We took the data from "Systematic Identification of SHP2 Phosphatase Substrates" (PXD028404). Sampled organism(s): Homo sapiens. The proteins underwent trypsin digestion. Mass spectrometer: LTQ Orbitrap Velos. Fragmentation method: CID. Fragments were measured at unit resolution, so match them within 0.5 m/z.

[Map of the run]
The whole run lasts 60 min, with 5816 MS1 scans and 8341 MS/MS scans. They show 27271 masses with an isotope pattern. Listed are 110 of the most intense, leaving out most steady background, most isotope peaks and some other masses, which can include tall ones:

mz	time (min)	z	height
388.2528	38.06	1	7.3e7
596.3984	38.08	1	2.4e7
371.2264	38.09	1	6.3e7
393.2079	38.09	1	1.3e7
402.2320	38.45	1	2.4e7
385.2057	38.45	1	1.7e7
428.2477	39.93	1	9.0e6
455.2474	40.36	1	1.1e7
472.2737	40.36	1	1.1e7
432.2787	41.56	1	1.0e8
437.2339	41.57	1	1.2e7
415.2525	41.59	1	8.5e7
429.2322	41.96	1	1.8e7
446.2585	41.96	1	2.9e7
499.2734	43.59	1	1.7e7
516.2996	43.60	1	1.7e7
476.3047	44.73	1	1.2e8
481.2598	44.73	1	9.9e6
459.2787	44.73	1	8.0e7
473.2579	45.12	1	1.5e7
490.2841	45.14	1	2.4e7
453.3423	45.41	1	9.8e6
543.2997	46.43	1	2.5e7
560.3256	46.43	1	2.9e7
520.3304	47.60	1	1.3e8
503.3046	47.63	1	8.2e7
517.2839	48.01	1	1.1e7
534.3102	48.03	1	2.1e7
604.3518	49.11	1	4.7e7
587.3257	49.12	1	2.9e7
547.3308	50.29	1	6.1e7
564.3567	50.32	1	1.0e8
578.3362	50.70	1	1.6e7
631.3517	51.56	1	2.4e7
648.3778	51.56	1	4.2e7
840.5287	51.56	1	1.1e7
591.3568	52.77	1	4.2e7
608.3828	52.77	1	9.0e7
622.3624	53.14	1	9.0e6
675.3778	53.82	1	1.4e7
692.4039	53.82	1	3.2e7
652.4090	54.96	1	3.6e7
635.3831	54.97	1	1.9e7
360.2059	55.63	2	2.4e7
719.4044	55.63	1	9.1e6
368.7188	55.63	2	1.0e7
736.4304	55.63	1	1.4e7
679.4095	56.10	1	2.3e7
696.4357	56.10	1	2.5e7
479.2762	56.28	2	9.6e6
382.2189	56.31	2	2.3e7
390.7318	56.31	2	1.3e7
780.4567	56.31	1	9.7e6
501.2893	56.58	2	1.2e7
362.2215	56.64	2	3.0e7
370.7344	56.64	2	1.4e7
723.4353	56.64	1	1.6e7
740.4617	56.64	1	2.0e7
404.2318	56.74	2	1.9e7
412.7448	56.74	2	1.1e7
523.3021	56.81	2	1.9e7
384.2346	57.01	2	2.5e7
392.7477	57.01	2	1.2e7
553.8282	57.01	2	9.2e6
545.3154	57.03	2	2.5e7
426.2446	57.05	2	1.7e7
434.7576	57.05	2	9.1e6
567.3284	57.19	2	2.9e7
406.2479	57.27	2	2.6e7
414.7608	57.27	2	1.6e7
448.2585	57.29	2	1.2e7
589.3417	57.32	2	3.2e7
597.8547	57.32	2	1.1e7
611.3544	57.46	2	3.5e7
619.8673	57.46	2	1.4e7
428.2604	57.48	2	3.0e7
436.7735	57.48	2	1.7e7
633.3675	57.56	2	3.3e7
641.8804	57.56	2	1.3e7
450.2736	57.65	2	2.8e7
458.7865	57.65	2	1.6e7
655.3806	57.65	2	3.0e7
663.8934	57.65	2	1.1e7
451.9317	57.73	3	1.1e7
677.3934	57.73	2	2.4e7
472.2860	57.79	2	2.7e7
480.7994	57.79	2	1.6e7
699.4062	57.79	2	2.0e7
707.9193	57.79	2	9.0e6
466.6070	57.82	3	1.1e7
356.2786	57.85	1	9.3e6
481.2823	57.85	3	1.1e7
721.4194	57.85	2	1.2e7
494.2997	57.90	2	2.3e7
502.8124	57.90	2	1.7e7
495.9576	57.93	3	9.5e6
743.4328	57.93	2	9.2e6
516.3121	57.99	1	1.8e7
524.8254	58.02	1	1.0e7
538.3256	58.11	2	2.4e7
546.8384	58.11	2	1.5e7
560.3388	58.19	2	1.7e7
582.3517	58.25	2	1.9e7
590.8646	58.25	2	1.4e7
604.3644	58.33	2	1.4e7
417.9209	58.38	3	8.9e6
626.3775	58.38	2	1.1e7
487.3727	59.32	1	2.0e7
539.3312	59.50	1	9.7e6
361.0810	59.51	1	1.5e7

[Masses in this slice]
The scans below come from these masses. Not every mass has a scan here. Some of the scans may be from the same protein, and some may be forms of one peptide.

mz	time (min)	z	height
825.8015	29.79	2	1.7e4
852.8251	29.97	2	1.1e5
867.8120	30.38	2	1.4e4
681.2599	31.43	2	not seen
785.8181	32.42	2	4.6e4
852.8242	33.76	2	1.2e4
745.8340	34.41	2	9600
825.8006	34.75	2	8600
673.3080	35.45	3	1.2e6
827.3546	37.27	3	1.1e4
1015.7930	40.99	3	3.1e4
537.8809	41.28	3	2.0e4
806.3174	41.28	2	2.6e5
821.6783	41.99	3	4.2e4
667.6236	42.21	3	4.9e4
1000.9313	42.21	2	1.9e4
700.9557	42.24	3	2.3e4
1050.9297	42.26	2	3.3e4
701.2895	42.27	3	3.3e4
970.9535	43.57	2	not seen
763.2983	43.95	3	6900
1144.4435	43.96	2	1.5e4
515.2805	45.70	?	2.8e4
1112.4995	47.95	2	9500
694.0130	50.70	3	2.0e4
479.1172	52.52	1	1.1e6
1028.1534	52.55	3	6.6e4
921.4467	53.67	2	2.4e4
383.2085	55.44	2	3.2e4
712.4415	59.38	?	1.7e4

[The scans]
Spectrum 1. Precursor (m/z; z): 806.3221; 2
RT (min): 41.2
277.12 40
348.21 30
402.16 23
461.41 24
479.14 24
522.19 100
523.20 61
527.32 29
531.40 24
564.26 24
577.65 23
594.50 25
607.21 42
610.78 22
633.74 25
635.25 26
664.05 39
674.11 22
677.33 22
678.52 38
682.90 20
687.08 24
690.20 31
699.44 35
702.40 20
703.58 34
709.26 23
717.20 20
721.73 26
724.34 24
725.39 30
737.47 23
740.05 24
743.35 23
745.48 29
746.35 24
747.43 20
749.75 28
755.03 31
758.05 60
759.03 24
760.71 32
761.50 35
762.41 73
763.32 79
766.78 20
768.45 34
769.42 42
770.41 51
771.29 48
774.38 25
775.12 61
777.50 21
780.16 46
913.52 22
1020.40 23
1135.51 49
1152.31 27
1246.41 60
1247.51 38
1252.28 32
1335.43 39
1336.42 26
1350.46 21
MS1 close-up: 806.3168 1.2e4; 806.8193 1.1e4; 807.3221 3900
Peak assignments: y5+ 531.40; y6+ +M(+15.99) 678.52; y7+ +V 777.50; y8+ +Y(+79.97) 1020.40; y9+ +D 1135.51; y11+ +AE 1335.43; b2+ +M(+15.99)E 277.12; b3+ +A 348.21; b9+ 1152.31; b11+ +VV 1350.46; a5+ 564.26; y11+ iso1 1336.42
Proposed sequence: M(+15.99)EAEDY(+79.97)VM(+15.99)AVVDK
Certainty: 0.99
Not ruled out: none in contention

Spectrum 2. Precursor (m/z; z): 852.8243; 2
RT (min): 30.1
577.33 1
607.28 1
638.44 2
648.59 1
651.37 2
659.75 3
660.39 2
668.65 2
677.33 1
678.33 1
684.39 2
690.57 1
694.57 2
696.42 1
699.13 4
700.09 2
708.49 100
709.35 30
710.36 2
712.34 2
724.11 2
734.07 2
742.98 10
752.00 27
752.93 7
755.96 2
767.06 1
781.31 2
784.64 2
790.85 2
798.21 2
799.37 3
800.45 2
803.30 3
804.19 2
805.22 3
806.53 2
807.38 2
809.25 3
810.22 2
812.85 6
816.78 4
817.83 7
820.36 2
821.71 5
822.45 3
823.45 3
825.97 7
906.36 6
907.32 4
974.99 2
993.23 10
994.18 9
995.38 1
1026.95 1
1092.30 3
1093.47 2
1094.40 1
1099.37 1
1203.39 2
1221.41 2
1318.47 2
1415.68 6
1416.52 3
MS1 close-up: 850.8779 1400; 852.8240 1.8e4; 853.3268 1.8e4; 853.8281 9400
Peak assignments: y6+ 906.36; y7+ +S 993.23; y8+ +V 1092.30; y10+ +PE 1318.47; y10++ 659.75; y11+ +P 1415.68; y11++ 708.49; y12++ +S 752.00; b7+ 712.34; b8+ +S 799.37; y12-H2O++ 742.98; a7+ 684.39; y6+ iso1 907.32; y8+ iso1 1093.47; y11+ iso1 1416.52
Proposed sequence: TTSPPEVSGY(+79.97)SY(+79.97)EK
Certainty: 0.90
Not ruled out: TTSPPEVSGY(+79.97)S(+79.97)YEK, probability 0.05

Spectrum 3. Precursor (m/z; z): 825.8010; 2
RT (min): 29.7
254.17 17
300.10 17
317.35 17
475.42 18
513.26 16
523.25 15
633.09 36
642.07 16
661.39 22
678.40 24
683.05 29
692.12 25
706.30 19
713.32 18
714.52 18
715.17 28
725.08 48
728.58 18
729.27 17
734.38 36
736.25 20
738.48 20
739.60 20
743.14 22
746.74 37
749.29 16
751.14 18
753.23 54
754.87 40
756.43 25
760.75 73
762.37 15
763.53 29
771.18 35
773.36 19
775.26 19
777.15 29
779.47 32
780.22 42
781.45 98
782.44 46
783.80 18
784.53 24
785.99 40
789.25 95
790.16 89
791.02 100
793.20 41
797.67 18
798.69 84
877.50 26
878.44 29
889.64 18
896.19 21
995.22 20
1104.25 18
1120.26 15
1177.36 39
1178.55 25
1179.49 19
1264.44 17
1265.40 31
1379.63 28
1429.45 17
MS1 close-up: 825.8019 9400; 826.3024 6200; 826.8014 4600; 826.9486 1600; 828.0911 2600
Peak assignments: y3+ +IGK 317.35; y7+ 877.50; y8+ +Y(+79.97) 1120.26; y9+ +G 1177.36; y10+ +S 1264.44; y10++ 633.09; y11+ +D 1379.63; b9+ 1104.25; y3-NH3+ 300.10; b3-H2O+ 254.17; b6-H2O+ 513.26; b12-H2O+ 1429.45; y6-NH3+ or y13-H2O++ 773.36; y9+ iso1 1178.55
Proposed sequence: SPSDSGY(+79.97)SY(+79.97)ETIGK
Certainty: 0.90
Not ruled out: none in contention

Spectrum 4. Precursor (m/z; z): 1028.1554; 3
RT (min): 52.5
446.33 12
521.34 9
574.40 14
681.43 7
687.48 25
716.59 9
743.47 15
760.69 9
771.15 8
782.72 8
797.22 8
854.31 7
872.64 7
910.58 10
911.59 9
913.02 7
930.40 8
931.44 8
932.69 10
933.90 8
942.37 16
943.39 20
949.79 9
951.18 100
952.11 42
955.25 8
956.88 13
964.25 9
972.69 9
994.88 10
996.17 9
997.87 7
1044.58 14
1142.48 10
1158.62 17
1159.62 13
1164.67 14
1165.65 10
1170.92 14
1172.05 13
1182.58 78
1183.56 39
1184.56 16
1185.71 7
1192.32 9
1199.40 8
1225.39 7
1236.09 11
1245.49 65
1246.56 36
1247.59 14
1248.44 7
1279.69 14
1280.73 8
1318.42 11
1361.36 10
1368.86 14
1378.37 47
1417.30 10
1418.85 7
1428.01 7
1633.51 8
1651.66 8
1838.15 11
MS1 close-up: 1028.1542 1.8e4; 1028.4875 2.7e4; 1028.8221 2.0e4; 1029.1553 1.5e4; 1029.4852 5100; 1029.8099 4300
Peak assignments: y4+ 446.33; y5+ +Q 574.40; y6+ +I 687.48; y7+ +Y(+79.97) 930.40; y8+ +N 1044.58; y9+ +N 1158.62; y10+ +S 1245.49; y12++ +SV 716.59; y17++ 951.18; y21++ 1142.48; y22++ +G 1170.92; b7+ 743.47; b12+ 1182.58; b13+ +P 1279.69; y26-H2O++ 1368.86; b12-H2O+ 1164.67; b19-H2O++ 910.58; b27-H2O++ 1417.30; y9+ iso1 1159.62; b12+ iso1 1183.56; y10+ iso1 1246.56; b13+ iso1 1280.73
Proposed sequence: TVQPVAM(+15.99)GPDGLPVDASSVSNNY(+79.97)IQTLGR
Certainty: 0.90
Not ruled out: none in contention

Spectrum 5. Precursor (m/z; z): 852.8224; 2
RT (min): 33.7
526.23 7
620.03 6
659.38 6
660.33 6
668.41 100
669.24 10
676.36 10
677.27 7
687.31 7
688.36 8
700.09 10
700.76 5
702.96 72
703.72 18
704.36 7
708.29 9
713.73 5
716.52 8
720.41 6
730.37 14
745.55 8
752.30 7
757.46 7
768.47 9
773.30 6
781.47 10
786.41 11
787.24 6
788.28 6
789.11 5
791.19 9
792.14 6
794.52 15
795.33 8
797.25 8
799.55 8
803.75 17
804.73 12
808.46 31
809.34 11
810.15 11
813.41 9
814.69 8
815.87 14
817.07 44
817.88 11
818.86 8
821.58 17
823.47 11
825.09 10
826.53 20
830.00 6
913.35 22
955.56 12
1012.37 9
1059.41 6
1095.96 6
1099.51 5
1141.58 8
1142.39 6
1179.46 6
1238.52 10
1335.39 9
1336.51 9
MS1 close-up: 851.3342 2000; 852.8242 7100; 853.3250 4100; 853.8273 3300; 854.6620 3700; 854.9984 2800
Peak assignments: y4+ 526.23; y6+ +GY(+79.97) 826.53; y7+ +S 913.35; y8+ +V 1012.37; y9+ +E 1141.58; y10+ +P 1238.52; y10++ 620.03; y11+ +P 1335.39; y11++ 668.41; b10+ 1179.46; y5-NH3+ 752.30; y12-H3PO4++ 702.96; b8-H3PO4+ 781.47; y9+ iso1 1142.39; y11+ iso1 1336.51
Proposed sequence: TTS(+79.97)PPEVSGY(+79.97)SYEK
Certainty: 0.70
Not ruled out: T(+79.97)TSPPEVSGY(+79.97)SYEK, probability 0.15; TTS(+79.97)PPEVSGYSY(+79.97)EK, probability 0.10

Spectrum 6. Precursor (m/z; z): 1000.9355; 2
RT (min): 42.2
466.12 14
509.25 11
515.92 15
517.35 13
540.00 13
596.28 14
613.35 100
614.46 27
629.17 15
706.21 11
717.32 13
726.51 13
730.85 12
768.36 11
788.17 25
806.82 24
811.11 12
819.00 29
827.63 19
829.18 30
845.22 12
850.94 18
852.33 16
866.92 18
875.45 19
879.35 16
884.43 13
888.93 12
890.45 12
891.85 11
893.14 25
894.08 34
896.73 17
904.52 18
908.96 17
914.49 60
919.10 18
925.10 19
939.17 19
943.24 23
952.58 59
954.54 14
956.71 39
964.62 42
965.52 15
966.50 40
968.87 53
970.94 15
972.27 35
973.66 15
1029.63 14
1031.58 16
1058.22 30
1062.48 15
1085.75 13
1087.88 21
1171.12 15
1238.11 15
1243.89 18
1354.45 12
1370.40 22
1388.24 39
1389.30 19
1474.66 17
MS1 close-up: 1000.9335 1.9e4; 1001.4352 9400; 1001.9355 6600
Peak assignments: y5+ 613.35; y6+ +L 726.51; y7+ +T 827.63; y8+ +S 914.49; y9+ +D 1029.63; y12+ +SY(+79.97)D 1474.66; b8+ 972.27; b12+ 1388.24; b5-H2O+ 509.25; b12-H2O+ 1370.40; a7+ 829.18; b6-H2O+ or y5-NH3+ 596.28; y5+ iso1 614.46; b12+ iso1 1389.30
Proposed sequence: SQSSHSY(+79.97)DDSTLPLIDR
Certainty: 0.90
Not ruled out: SQSSHS(+79.97)YDDSTLPLIDR, probability 0.05

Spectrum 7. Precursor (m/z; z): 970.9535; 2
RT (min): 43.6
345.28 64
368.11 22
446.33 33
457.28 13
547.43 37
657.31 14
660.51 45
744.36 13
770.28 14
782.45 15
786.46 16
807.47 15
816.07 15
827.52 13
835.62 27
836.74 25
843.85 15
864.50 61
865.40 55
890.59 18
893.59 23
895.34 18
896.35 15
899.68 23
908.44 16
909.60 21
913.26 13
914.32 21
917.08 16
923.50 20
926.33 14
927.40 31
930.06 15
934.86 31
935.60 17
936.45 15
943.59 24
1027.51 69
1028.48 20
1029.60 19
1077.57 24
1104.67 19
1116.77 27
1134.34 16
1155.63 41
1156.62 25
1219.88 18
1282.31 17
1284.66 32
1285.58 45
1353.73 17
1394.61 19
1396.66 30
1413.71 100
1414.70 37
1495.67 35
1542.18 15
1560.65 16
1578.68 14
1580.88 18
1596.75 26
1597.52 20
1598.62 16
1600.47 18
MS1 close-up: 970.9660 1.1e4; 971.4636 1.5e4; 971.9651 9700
Peak assignments: y3+ +PTK 345.28; y4+ +T 446.33; y5+ +T 547.43; y6+ +L 660.51; y7+ +F 807.47; y8+ +G 864.50; y9+ +Y 1027.51; y10+ +Q 1155.63; y11+ +E 1284.66; y12+ +E 1413.71; y16++ 835.62; y18++ +AE 935.60; b6+ 457.28; b8+ +AE 657.31; b9+ +E 786.46; b10+ +Q 914.32; b11+ +Y 1077.57; b14+ +GFL 1394.61; b15+ +T 1495.67; b16+ +T 1596.75; y12-NH3+ 1396.66; b16-H2O+ 1578.68; y9+ iso1 1028.48; y10+ iso1 1156.62; y12+ iso1 1414.70
Proposed sequence: AAEAGGAEEQYGFLTTPTK
Certainty: 0.90
Not ruled out: none in contention

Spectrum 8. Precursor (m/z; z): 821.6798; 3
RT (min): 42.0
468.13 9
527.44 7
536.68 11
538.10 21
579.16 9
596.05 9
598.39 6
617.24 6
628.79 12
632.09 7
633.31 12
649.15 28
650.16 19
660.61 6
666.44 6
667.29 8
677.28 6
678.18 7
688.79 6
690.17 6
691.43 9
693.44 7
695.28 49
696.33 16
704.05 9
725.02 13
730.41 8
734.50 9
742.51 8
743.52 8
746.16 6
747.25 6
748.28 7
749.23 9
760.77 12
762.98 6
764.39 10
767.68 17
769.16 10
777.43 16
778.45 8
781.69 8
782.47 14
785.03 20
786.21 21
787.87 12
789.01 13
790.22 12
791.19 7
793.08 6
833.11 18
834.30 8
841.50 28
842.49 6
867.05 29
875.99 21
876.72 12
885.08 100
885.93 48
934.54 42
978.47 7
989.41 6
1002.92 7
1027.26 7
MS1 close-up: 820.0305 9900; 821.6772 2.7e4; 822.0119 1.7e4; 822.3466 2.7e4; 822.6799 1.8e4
Peak assignments: y4+ 633.31; y12++ 743.52; y13++ +V 793.08; y14++ +P 841.50; y15++ +S 885.08; b7+ 695.28; b8+ +S 782.47; b10+ +PV 978.47; b8-H2O+ 764.39; y7+ or y16++ 934.54; b7+ iso1 696.33
Proposed sequence: (-17.03)-QGSPDQVSPVSEM(+15.99)TSTSLY(+79.97)QDK
Certainty: 0.90
Not ruled out: none in contention

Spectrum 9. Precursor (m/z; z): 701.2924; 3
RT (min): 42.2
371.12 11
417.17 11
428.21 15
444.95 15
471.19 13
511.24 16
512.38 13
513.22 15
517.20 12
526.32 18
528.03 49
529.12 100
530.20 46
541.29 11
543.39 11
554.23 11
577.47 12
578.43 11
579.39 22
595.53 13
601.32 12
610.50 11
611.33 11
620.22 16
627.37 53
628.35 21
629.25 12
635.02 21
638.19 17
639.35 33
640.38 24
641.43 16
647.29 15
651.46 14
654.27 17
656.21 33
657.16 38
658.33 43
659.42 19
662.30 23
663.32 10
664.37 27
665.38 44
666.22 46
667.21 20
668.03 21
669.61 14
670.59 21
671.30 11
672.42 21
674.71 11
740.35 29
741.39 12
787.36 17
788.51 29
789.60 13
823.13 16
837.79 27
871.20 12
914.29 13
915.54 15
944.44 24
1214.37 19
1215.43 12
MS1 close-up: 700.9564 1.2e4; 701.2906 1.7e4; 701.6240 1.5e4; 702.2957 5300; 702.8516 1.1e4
Peak assignments: y4+ 526.32; y5+ +T 627.37; y6+ +L 740.35; y8+ +GF 944.44; y10++ +QY(+79.97) 658.33; y12++ +EE 787.36; y13++ +A 823.13; y16++ +AGG 915.54; b7+ 528.03; b8+ +E 657.16; b10+ +EQ 914.29; b11++ +Y(+79.97) 579.39; b12+ +G 1214.37; b15++ +FLT 788.51; y4-H3PO4+ 428.21; y5-H3PO4+ 529.12; b8-H2O+ 639.35; b13-H2O++ 672.42; y5-H3PO4+ iso1 530.20; y5+ iso1 628.35; y6+ iso1 741.39; b12+ iso1 1215.43
Proposed sequence: AAEAGGAEEQY(+79.97)GFLTT(+79.97)PTK picked at isotope +1
Certainty: 0.75
Not ruled out: AAEAGGAEEQY(+79.97)GFLTTPT(+79.97)K picked at isotope +1, probability 0.20

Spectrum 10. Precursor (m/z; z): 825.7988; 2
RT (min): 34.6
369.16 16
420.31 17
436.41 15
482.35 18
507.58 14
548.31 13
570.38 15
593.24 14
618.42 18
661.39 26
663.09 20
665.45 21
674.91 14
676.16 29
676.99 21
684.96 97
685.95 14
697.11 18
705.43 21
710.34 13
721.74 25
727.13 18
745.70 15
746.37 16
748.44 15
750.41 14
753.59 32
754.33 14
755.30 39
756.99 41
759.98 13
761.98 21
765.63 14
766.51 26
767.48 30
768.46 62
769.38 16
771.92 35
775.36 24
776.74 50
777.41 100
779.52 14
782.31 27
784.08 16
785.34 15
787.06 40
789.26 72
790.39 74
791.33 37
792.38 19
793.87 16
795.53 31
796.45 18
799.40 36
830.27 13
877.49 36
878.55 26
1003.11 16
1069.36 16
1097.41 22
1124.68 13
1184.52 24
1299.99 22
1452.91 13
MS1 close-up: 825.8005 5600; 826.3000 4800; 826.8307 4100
Peak assignments: y6+ 790.39; y7+ +S 877.49; y9+ +GY 1097.41; y10+ +S 1184.52; b4-H3PO4+ 369.16; b6-H2O+ 593.24; b7-H3PO4+ 676.16; precursor-H3PO4++ 776.74; y6+ iso1 791.33; y7+ iso1 878.55
Proposed sequence: S(+79.97)PSDSGYSY(+79.97)ETIGK
Certainty: 0.35
Not ruled out: SPS(+79.97)DSGYSY(+79.97)ETIGK, probability 0.20; S(+79.97)PSDSGYSYET(+79.97)IGK, probability 0.10; SPS(+79.97)DSGYSYET(+79.97)IGK, probability 0.10

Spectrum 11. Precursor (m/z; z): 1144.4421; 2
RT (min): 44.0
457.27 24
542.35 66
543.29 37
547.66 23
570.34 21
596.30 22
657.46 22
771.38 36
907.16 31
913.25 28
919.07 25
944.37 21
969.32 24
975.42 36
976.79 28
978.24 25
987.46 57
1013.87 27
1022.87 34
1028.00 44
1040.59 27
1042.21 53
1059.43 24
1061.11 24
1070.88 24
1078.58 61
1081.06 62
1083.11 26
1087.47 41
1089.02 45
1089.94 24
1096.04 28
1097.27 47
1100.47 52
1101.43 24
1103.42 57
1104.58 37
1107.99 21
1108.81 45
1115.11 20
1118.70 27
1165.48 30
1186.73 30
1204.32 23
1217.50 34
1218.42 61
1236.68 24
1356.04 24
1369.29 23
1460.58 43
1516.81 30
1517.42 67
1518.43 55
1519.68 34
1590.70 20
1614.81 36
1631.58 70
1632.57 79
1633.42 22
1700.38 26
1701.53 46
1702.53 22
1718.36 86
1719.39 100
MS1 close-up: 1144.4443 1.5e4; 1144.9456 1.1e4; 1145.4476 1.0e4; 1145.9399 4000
Peak assignments: y5+ 542.35; y10+ 987.46; y12+ +DD 1217.50; y13+ +Y(+79.97) 1460.58; y14+ +G 1517.42; y15+ +N 1631.58; y16+ +S 1718.36; b4+ 457.27; b5+ +I 570.34; b6+ +S 657.46; b14+ 1632.57; y10-H2O+ 969.32; y8+ or b7+ 771.38; y14+ iso1 1518.43; b14+ iso1 1633.42; y16+ iso1 1719.39
Proposed sequence: LLDDISNGY(+79.97)DDSEDGGHTLGD
Certainty: 0.99
Not ruled out: none in contention

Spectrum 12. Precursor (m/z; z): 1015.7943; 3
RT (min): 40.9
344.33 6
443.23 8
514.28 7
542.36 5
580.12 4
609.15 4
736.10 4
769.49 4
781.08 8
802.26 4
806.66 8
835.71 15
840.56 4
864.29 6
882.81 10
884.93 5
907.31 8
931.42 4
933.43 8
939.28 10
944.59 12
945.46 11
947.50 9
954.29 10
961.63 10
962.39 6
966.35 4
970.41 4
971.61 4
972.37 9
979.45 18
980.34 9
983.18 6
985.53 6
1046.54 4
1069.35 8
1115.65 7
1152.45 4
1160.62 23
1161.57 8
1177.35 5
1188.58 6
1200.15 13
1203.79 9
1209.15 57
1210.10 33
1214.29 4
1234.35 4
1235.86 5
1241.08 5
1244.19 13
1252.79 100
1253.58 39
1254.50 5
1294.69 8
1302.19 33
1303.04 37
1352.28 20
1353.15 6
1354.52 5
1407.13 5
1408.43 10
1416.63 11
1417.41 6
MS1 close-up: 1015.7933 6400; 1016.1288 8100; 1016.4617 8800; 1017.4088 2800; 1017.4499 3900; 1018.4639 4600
Peak assignments: y11+ 1408.43; y21++ 1160.62; y22++ +P 1209.15; y22+++ 806.66; y23++ +S 1252.79; y24++ +V 1302.19; y26+++ +EV 944.59; b3+ +TLE 344.33; b4+ +V 443.23; b5+ +V 542.36; y22-H2O++ 1200.15; y23-H3PO4++ 1203.79; y25-H3PO4++ 1303.04; y26-H2O++ 1407.13
Proposed sequence: TLEVVSPSQSVTGSAGHTPYYQS(+79.97)PTDEK
Certainty: 0.30
Not ruled out: TLEVVSPSQSVTGSAGHTPYY(+79.97)QSPTDEK, probability 0.30; TLEVVSPSQSVTGSAGHTPY(+79.97)YQSPTDEK, probability 0.25

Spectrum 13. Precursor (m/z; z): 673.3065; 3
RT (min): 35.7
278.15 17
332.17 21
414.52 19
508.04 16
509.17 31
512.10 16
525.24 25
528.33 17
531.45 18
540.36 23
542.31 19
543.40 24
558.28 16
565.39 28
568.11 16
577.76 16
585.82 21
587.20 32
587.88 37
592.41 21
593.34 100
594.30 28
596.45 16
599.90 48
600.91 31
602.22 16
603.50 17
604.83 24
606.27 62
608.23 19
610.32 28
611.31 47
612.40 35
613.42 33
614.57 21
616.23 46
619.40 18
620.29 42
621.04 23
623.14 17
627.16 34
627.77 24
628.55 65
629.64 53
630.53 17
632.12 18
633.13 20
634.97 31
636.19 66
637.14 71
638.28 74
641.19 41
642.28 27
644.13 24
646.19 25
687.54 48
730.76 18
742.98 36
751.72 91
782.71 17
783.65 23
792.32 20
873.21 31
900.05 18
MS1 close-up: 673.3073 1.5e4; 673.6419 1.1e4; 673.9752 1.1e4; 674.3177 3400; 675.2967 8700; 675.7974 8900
Peak assignments: no ion series assigned
Proposed sequence: not identified

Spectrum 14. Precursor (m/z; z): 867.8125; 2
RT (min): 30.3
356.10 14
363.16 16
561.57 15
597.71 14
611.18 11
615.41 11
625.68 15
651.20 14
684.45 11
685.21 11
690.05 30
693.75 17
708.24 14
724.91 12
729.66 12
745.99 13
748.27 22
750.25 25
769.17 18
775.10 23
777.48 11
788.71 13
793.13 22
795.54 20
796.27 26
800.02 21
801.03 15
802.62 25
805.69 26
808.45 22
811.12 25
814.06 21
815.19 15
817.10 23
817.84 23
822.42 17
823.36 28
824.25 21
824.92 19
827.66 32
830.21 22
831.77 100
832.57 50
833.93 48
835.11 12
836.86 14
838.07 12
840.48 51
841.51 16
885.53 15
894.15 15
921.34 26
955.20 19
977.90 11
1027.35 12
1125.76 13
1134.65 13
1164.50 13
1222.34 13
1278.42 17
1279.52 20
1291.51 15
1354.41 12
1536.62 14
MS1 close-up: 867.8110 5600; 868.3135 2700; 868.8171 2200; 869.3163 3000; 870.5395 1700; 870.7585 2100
Peak assignments: y3+ +SEK 363.16; y6+ +Y(+79.97)DI 833.93; y7+ +S 921.34; y9++ +GY(+79.97) 611.18; y10+ +G 1278.42; b7+ 814.06; b11-H2O+ 1354.41; y6-NH3+ or y13++ 817.10; y6+ iso1 835.11
Proposed sequence: TPEEGGY(+79.97)SY(+79.97)DISEK
Certainty: 0.95
Not ruled out: none in contention

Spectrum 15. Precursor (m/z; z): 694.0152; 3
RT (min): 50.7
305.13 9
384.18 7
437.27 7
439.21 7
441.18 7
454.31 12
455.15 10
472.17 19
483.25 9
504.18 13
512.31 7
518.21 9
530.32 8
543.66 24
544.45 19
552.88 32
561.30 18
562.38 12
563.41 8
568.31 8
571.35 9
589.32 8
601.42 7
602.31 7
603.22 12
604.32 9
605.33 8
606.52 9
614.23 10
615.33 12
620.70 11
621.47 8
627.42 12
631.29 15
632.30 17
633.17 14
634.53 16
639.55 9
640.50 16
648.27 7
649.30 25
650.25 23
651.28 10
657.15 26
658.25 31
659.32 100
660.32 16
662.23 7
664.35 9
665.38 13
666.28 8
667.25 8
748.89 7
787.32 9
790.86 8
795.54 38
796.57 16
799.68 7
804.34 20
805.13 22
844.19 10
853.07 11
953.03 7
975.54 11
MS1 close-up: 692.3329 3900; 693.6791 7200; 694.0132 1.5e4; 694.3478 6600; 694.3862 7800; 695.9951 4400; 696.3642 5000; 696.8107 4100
Peak assignments: y5+ 589.32; y9++ 552.88; y10++ +V 602.31; y11++ +L 659.32; y14++ +PPP 804.34; b5+ 472.17; b10+ 975.54; b16++ 853.07; b18++ +LS 953.03; y5-H2O+ 571.35; y14-H2O++ 795.54; b7-H2O+ 648.27; b7-NH3+ 649.30
Proposed sequence: ATGNQPPPLVGTY(+79.97)NTLLSR picked at isotope +1
Certainty: 0.50
Not ruled out: ATGNQPPPLVGT(+79.97)YNTLLSR picked at isotope +1, probability 0.20

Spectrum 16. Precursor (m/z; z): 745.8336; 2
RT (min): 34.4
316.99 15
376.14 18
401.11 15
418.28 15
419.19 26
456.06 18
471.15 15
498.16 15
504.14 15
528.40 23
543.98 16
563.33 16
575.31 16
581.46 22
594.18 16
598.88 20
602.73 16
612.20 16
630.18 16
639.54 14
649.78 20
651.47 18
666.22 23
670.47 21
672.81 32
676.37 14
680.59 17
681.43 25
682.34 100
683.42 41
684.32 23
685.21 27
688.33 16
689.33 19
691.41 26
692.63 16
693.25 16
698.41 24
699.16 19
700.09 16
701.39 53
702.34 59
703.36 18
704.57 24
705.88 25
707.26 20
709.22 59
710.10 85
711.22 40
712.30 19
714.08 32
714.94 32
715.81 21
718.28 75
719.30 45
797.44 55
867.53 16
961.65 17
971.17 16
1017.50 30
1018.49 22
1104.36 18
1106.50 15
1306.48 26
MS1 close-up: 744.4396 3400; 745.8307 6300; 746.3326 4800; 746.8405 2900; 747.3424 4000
Relative to scan 3, this peptide measures about 159.93 Da lighter. The peaks in common include that scan's y3+. Shifted by that mass: scan 3's y9+ to 1017.50, y10+ to 1104.36.
Peak assignments: y3+ +IGK 316.99; y4+ +T 418.28; y6+ +YE 710.10; y7+ +S 797.44; y9+ +GY 1017.50; y10+ +S 1104.36; y12+ +SD 1306.48; y13++ +P 702.34; y4-NH3+ 401.11; b5-H2O+ 456.06; y6-NH3+ or y13-H2O++ 693.25; y6+ iso1 711.22; y9+ iso1 1018.49
Proposed sequence: SPSDSGYSYETIGK
Certainty: 0.99
Not ruled out: none in contention

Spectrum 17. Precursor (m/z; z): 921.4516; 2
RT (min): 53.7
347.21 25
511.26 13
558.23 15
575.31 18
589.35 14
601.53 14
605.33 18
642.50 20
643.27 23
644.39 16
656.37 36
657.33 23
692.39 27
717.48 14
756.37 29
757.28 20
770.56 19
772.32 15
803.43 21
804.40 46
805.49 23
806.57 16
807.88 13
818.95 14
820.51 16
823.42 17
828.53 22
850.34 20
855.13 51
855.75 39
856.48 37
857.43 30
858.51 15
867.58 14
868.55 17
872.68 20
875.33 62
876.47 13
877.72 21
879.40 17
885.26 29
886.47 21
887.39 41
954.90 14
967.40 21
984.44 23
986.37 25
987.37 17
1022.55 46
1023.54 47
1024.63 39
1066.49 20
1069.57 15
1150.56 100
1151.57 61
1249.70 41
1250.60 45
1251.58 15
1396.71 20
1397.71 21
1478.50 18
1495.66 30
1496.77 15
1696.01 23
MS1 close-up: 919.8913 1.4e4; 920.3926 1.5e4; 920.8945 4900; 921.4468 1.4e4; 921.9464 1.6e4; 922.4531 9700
Peak assignments: y3+ +AEK 347.21; y5+ +EI 589.35; y6+ +Q 717.48; y7+ +S 804.40; y8+ +A 875.33; y9+ +F 1022.55; y10+ +Q 1150.56; y11+ +V 1249.70; y12+ +F 1396.71; b7+ 692.39; b8+ +Q 820.51; b9+ +F 967.40; b14+ 1495.66; b6-H2O+ 575.31; b8-NH3+ 803.43; y7+ iso1 805.49; y8+ iso1 876.47; y10+ iso1 1151.57; y12+ iso1 1397.71; b14+ iso1 1496.77
Proposed sequence: STGEAFVQFASQEIAEK
Certainty: 0.99
Not ruled out: none in contention

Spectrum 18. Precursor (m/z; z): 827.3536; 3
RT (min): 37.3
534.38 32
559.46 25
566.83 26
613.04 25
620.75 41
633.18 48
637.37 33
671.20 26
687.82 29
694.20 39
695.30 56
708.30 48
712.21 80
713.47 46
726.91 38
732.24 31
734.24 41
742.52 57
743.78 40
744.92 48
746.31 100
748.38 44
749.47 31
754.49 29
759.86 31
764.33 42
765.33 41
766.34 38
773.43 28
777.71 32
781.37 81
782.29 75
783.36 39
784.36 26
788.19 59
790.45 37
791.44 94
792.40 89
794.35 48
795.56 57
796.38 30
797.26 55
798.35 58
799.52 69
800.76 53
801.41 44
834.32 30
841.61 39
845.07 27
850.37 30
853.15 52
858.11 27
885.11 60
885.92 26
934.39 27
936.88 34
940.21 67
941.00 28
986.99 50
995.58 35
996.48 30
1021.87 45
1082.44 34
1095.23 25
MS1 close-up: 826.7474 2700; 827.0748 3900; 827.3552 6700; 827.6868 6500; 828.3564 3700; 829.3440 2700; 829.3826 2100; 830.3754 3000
Against scan 8, this peptide measures about 17.02 Da heavier. Shared peaks include that scan's y4+, y14++ and y15++. Shifted by that mass: that scan's b7+ to 712.21, b10+ to 995.58.
Peak assignments: y4+ 633.18; y5+ +L 746.31; y7+ +TS 934.39; y14++ 841.61; y15++ +S 885.11; b6+ 613.04; b7+ +V 712.21; b10+ +SPV 995.58; b11+ +S 1082.44
Proposed sequence: QGSPDQVSPVSEM(+15.99)TSTSLY(+79.97)QDK
Certainty: 0.90
Not ruled out: none in contention

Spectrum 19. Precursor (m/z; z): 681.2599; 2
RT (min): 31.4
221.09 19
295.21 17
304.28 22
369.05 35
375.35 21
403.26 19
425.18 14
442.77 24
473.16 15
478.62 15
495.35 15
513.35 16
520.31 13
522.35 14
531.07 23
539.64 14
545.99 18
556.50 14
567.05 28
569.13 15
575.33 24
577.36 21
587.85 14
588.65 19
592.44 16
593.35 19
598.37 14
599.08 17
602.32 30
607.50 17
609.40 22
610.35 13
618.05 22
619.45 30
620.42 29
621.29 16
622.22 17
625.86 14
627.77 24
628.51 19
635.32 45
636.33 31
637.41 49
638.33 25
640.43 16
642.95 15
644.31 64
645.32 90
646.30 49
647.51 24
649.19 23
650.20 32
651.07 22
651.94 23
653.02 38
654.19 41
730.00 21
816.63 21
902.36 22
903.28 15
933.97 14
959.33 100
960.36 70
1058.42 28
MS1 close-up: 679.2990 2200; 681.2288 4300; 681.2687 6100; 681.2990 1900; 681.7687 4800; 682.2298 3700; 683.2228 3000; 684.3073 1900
Peak assignments: y4+ 602.32; y6+ +GY(+79.97) 902.36; y7+ +G 959.33; y8+ +V 1058.42; b3+ +TSD 304.28; b4+ +V 403.26; y6+ iso1 903.28; y7+ iso1 960.36
Proposed sequence: TSDVGGY(+79.97)YYEK
Certainty: 0.80
Not ruled out: none in contention

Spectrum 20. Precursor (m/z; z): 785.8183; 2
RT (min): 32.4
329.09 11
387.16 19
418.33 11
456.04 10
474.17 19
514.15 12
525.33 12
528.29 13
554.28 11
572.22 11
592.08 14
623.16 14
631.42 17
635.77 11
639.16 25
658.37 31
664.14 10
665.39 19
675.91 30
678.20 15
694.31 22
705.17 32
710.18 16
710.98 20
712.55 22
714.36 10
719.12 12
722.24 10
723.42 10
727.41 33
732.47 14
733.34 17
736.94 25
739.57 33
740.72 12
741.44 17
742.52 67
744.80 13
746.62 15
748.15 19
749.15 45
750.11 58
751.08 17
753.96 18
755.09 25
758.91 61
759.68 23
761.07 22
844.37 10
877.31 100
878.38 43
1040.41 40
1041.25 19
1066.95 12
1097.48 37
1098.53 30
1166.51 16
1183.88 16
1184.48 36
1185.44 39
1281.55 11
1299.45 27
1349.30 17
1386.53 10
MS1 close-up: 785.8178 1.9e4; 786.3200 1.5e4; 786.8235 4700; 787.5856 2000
Compared with scan 3, the neutral mass is about 79.97 Da lighter. Shared peaks include scan 3's y7+. Shifted by that mass: that scan's y8+ to 1040.41, y9+ to 1097.48, y10+ to 1184.48, y11+ to 1299.45.
Peak assignments: y4+ 418.33; y7+ +SY(+79.97)E 877.31; y8+ +Y 1040.41; y9+ +G 1097.48; y10+ +S 1184.48; y11+ +D 1299.45; y12+ +S 1386.53; y13++ +P 742.52; b4+ 387.16; b5+ +S 474.17; b7+ +GY 694.31; y10-H2O+ 1166.51; y7+ iso1 878.38; y8+ iso1 1041.25; y9+ iso1 1098.53
Proposed sequence: SPSDSGYSY(+79.97)ETIGK
Certainty: 0.85
Not ruled out: SPSDSGYS(+79.97)YETIGK, probability 0.10

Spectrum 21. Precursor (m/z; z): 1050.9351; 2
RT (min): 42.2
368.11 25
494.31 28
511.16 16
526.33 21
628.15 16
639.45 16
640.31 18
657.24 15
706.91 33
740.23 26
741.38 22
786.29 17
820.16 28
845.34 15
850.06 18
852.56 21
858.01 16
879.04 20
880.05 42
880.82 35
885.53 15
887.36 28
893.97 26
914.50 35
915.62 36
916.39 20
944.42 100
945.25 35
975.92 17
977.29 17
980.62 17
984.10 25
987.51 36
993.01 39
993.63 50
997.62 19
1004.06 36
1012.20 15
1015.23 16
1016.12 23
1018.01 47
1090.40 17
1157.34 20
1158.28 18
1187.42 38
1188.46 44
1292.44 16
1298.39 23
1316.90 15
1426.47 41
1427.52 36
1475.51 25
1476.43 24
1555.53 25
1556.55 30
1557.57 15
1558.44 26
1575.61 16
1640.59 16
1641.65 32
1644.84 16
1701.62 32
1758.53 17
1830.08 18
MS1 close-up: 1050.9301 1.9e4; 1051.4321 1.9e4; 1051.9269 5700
Compared with scan 7, the neutral mass is about 159.96 Da heavier. The peaks in common include scan 7's b8+, b9+ and b10+. Moved by the same mass, divided by the ion's charge: scan 7's y9+ to 1187.42, y16++ to 915.62.
Peak assignments: y4+ 526.33; y6+ +LT 740.23; y7+ +F 887.36; y8+ +G 944.42; y9+ +Y(+79.97) 1187.42; y14+ 1701.62; y15+ +G 1758.53; y15++ 880.05; y16++ +A 915.62; b8+ 657.24; b9+ +E 786.29; b10+ +Q 914.50; b11+ +Y(+79.97) 1157.34; b15+ 1575.61; y10-NH3+ 1298.39; y12-H3PO4+ 1475.51; y12-H2O+ 1555.53; y12-NH3+ 1556.55; b7-NH3+ 511.16; y8+ iso1 945.25; b11+ iso1 1158.28; y12-H3PO4+ iso1 1476.43
Proposed sequence: AAEAGGAEEQY(+79.97)GFLTT(+79.97)PTK
Certainty: 0.95
Not ruled out: none in contention

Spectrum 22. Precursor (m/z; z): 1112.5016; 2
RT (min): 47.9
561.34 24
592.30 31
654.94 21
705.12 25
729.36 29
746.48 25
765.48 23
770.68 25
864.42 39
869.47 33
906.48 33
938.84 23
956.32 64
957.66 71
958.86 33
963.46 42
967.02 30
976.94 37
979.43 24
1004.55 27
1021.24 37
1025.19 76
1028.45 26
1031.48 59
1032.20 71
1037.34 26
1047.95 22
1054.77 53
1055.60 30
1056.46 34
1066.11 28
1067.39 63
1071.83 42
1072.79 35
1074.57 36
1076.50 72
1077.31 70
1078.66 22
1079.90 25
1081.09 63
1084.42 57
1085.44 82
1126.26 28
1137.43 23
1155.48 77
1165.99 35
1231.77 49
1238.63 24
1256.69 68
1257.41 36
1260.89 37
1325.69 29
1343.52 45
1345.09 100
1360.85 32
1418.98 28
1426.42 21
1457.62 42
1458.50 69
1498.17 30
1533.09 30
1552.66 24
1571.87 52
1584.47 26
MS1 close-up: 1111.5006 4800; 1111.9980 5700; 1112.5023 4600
Peak assignments: y7+ 869.47; y8+ +S 956.32; y10+ +GA 1084.42; y11+ +A 1155.48; y12+ +T 1256.69; y13+ +S 1343.52; y14+ +N 1457.62; y14++ 729.36; b6+ 765.48; y11-H2O+ 1137.43; y15-H2O+ 1552.66; a13+ 1325.69; b9+ or y10-NH3+ 1067.39
Proposed sequence: YVELFLNSTAGASGGAY(+79.97)EHR picked at isotope +2
Certainty: 0.80
Not ruled out: YVELFLN(+0.98)STAGASGGAY(+79.97)EHR picked at isotope +1, probability 0.05

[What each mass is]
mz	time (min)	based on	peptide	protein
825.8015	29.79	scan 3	SPSDSGY(+79.97)SY(+79.97)ETIGK	MAP1B
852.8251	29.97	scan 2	TTSPPEVSGY(+79.97)SY(+79.97)EK (site uncertain)	MAP1B
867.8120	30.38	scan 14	TPEEGGY(+79.97)SY(+79.97)DISEK	MAP1B
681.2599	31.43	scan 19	TSDVGGY(+79.97)YYEK (uncertain)	MAP1B, if the peptide is right
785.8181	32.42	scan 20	SPSDSGYSY(+79.97)ETIGK (site uncertain)	MAP1B
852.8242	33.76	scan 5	TTS(+79.97)PPEVSGY(+79.97)SYEK (site uncertain)	MAP1B
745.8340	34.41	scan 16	SPSDSGYSYETIGK	MAP1B
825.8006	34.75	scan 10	S(+79.97)PSDSGYSY(+79.97)ETIGK (only a guess)	MAP1B, if the peptide is right
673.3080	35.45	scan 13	no label	-
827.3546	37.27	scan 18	QGSPDQVSPVSEM(+15.99)TSTSLY(+79.97)QDK	MAP1B
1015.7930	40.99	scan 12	TLEVVSPSQSVTGSAGHTPYYQS(+79.97)PTDEK (site uncertain)	MAP1B
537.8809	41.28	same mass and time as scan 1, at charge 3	M(+15.99)EAEDY(+79.97)VM(+15.99)AVVDK	MAP1B
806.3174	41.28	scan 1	M(+15.99)EAEDY(+79.97)VM(+15.99)AVVDK	MAP1B
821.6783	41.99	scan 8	(-17.03)-QGSPDQVSPVSEM(+15.99)TSTSLY(+79.97)QDK	MAP1B
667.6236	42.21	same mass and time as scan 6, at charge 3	SQSSHSY(+79.97)DDSTLPLIDR (site uncertain)	CTNND1
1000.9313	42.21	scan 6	SQSSHSY(+79.97)DDSTLPLIDR (site uncertain)	CTNND1
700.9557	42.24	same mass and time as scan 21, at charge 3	AAEAGGAEEQY(+79.97)GFLTT(+79.97)PTK	MAP1B
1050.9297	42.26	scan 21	AAEAGGAEEQY(+79.97)GFLTT(+79.97)PTK	MAP1B
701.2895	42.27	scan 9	AAEAGGAEEQY(+79.97)GFLTT(+79.97)PTK picked at isotope +1 (site uncertain)	MAP1B
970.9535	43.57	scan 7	AAEAGGAEEQYGFLTTPTK	MAP1B
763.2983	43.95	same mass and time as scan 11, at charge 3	LLDDISNGY(+79.97)DDSEDGGHTLGD	MAP1B
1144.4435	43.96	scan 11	LLDDISNGY(+79.97)DDSEDGGHTLGD	MAP1B
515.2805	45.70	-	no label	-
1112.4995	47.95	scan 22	YVELFLNSTAGASGGAY(+79.97)EHR picked at isotope +2 (uncertain)	HNRNPH1
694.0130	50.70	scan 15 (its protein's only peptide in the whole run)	ATGNQPPPLVGTY(+79.97)NTLLSR picked at isotope +1 (uncertain)	DCBLD2, if the peptide is right (rests on one peptide)
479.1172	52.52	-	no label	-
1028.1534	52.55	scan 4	TVQPVAM(+15.99)GPDGLPVDASSVSNNY(+79.97)IQTLGR	CTNND1
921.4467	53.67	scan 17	STGEAFVQFASQEIAEK	HNRNPH1 (or a close relative)
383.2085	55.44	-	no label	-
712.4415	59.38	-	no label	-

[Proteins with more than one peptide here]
- Scans 1, 2, 3, 5, 7, 8, 9, 11, 12, 14, 16, 18, 20 and 21: 8 peptides of Microtubule-associated protein 1B (MAP1B, P46821). These scans cover residues 1039-1070, 1317-1344, 1436-1457, 1915-1928, 1949-1976 and 1983-2003 of its 2468 residues. Scans 10 and 19 may belong here too.
- Scans 4 and 6: 2 peptides of Catenin delta-1 (CTNND1, O60716). These scans cover residues 152-180 and 859-875 of its 968 residues.
- Scans 17 and 22: 2 peptides of Heterogeneous nuclear ribonucleoprotein H (HNRNPH1, P31943). These scans cover residues 151-167 and 356-375 of its 449 residues. 1 of the peptides could also come from a close relative.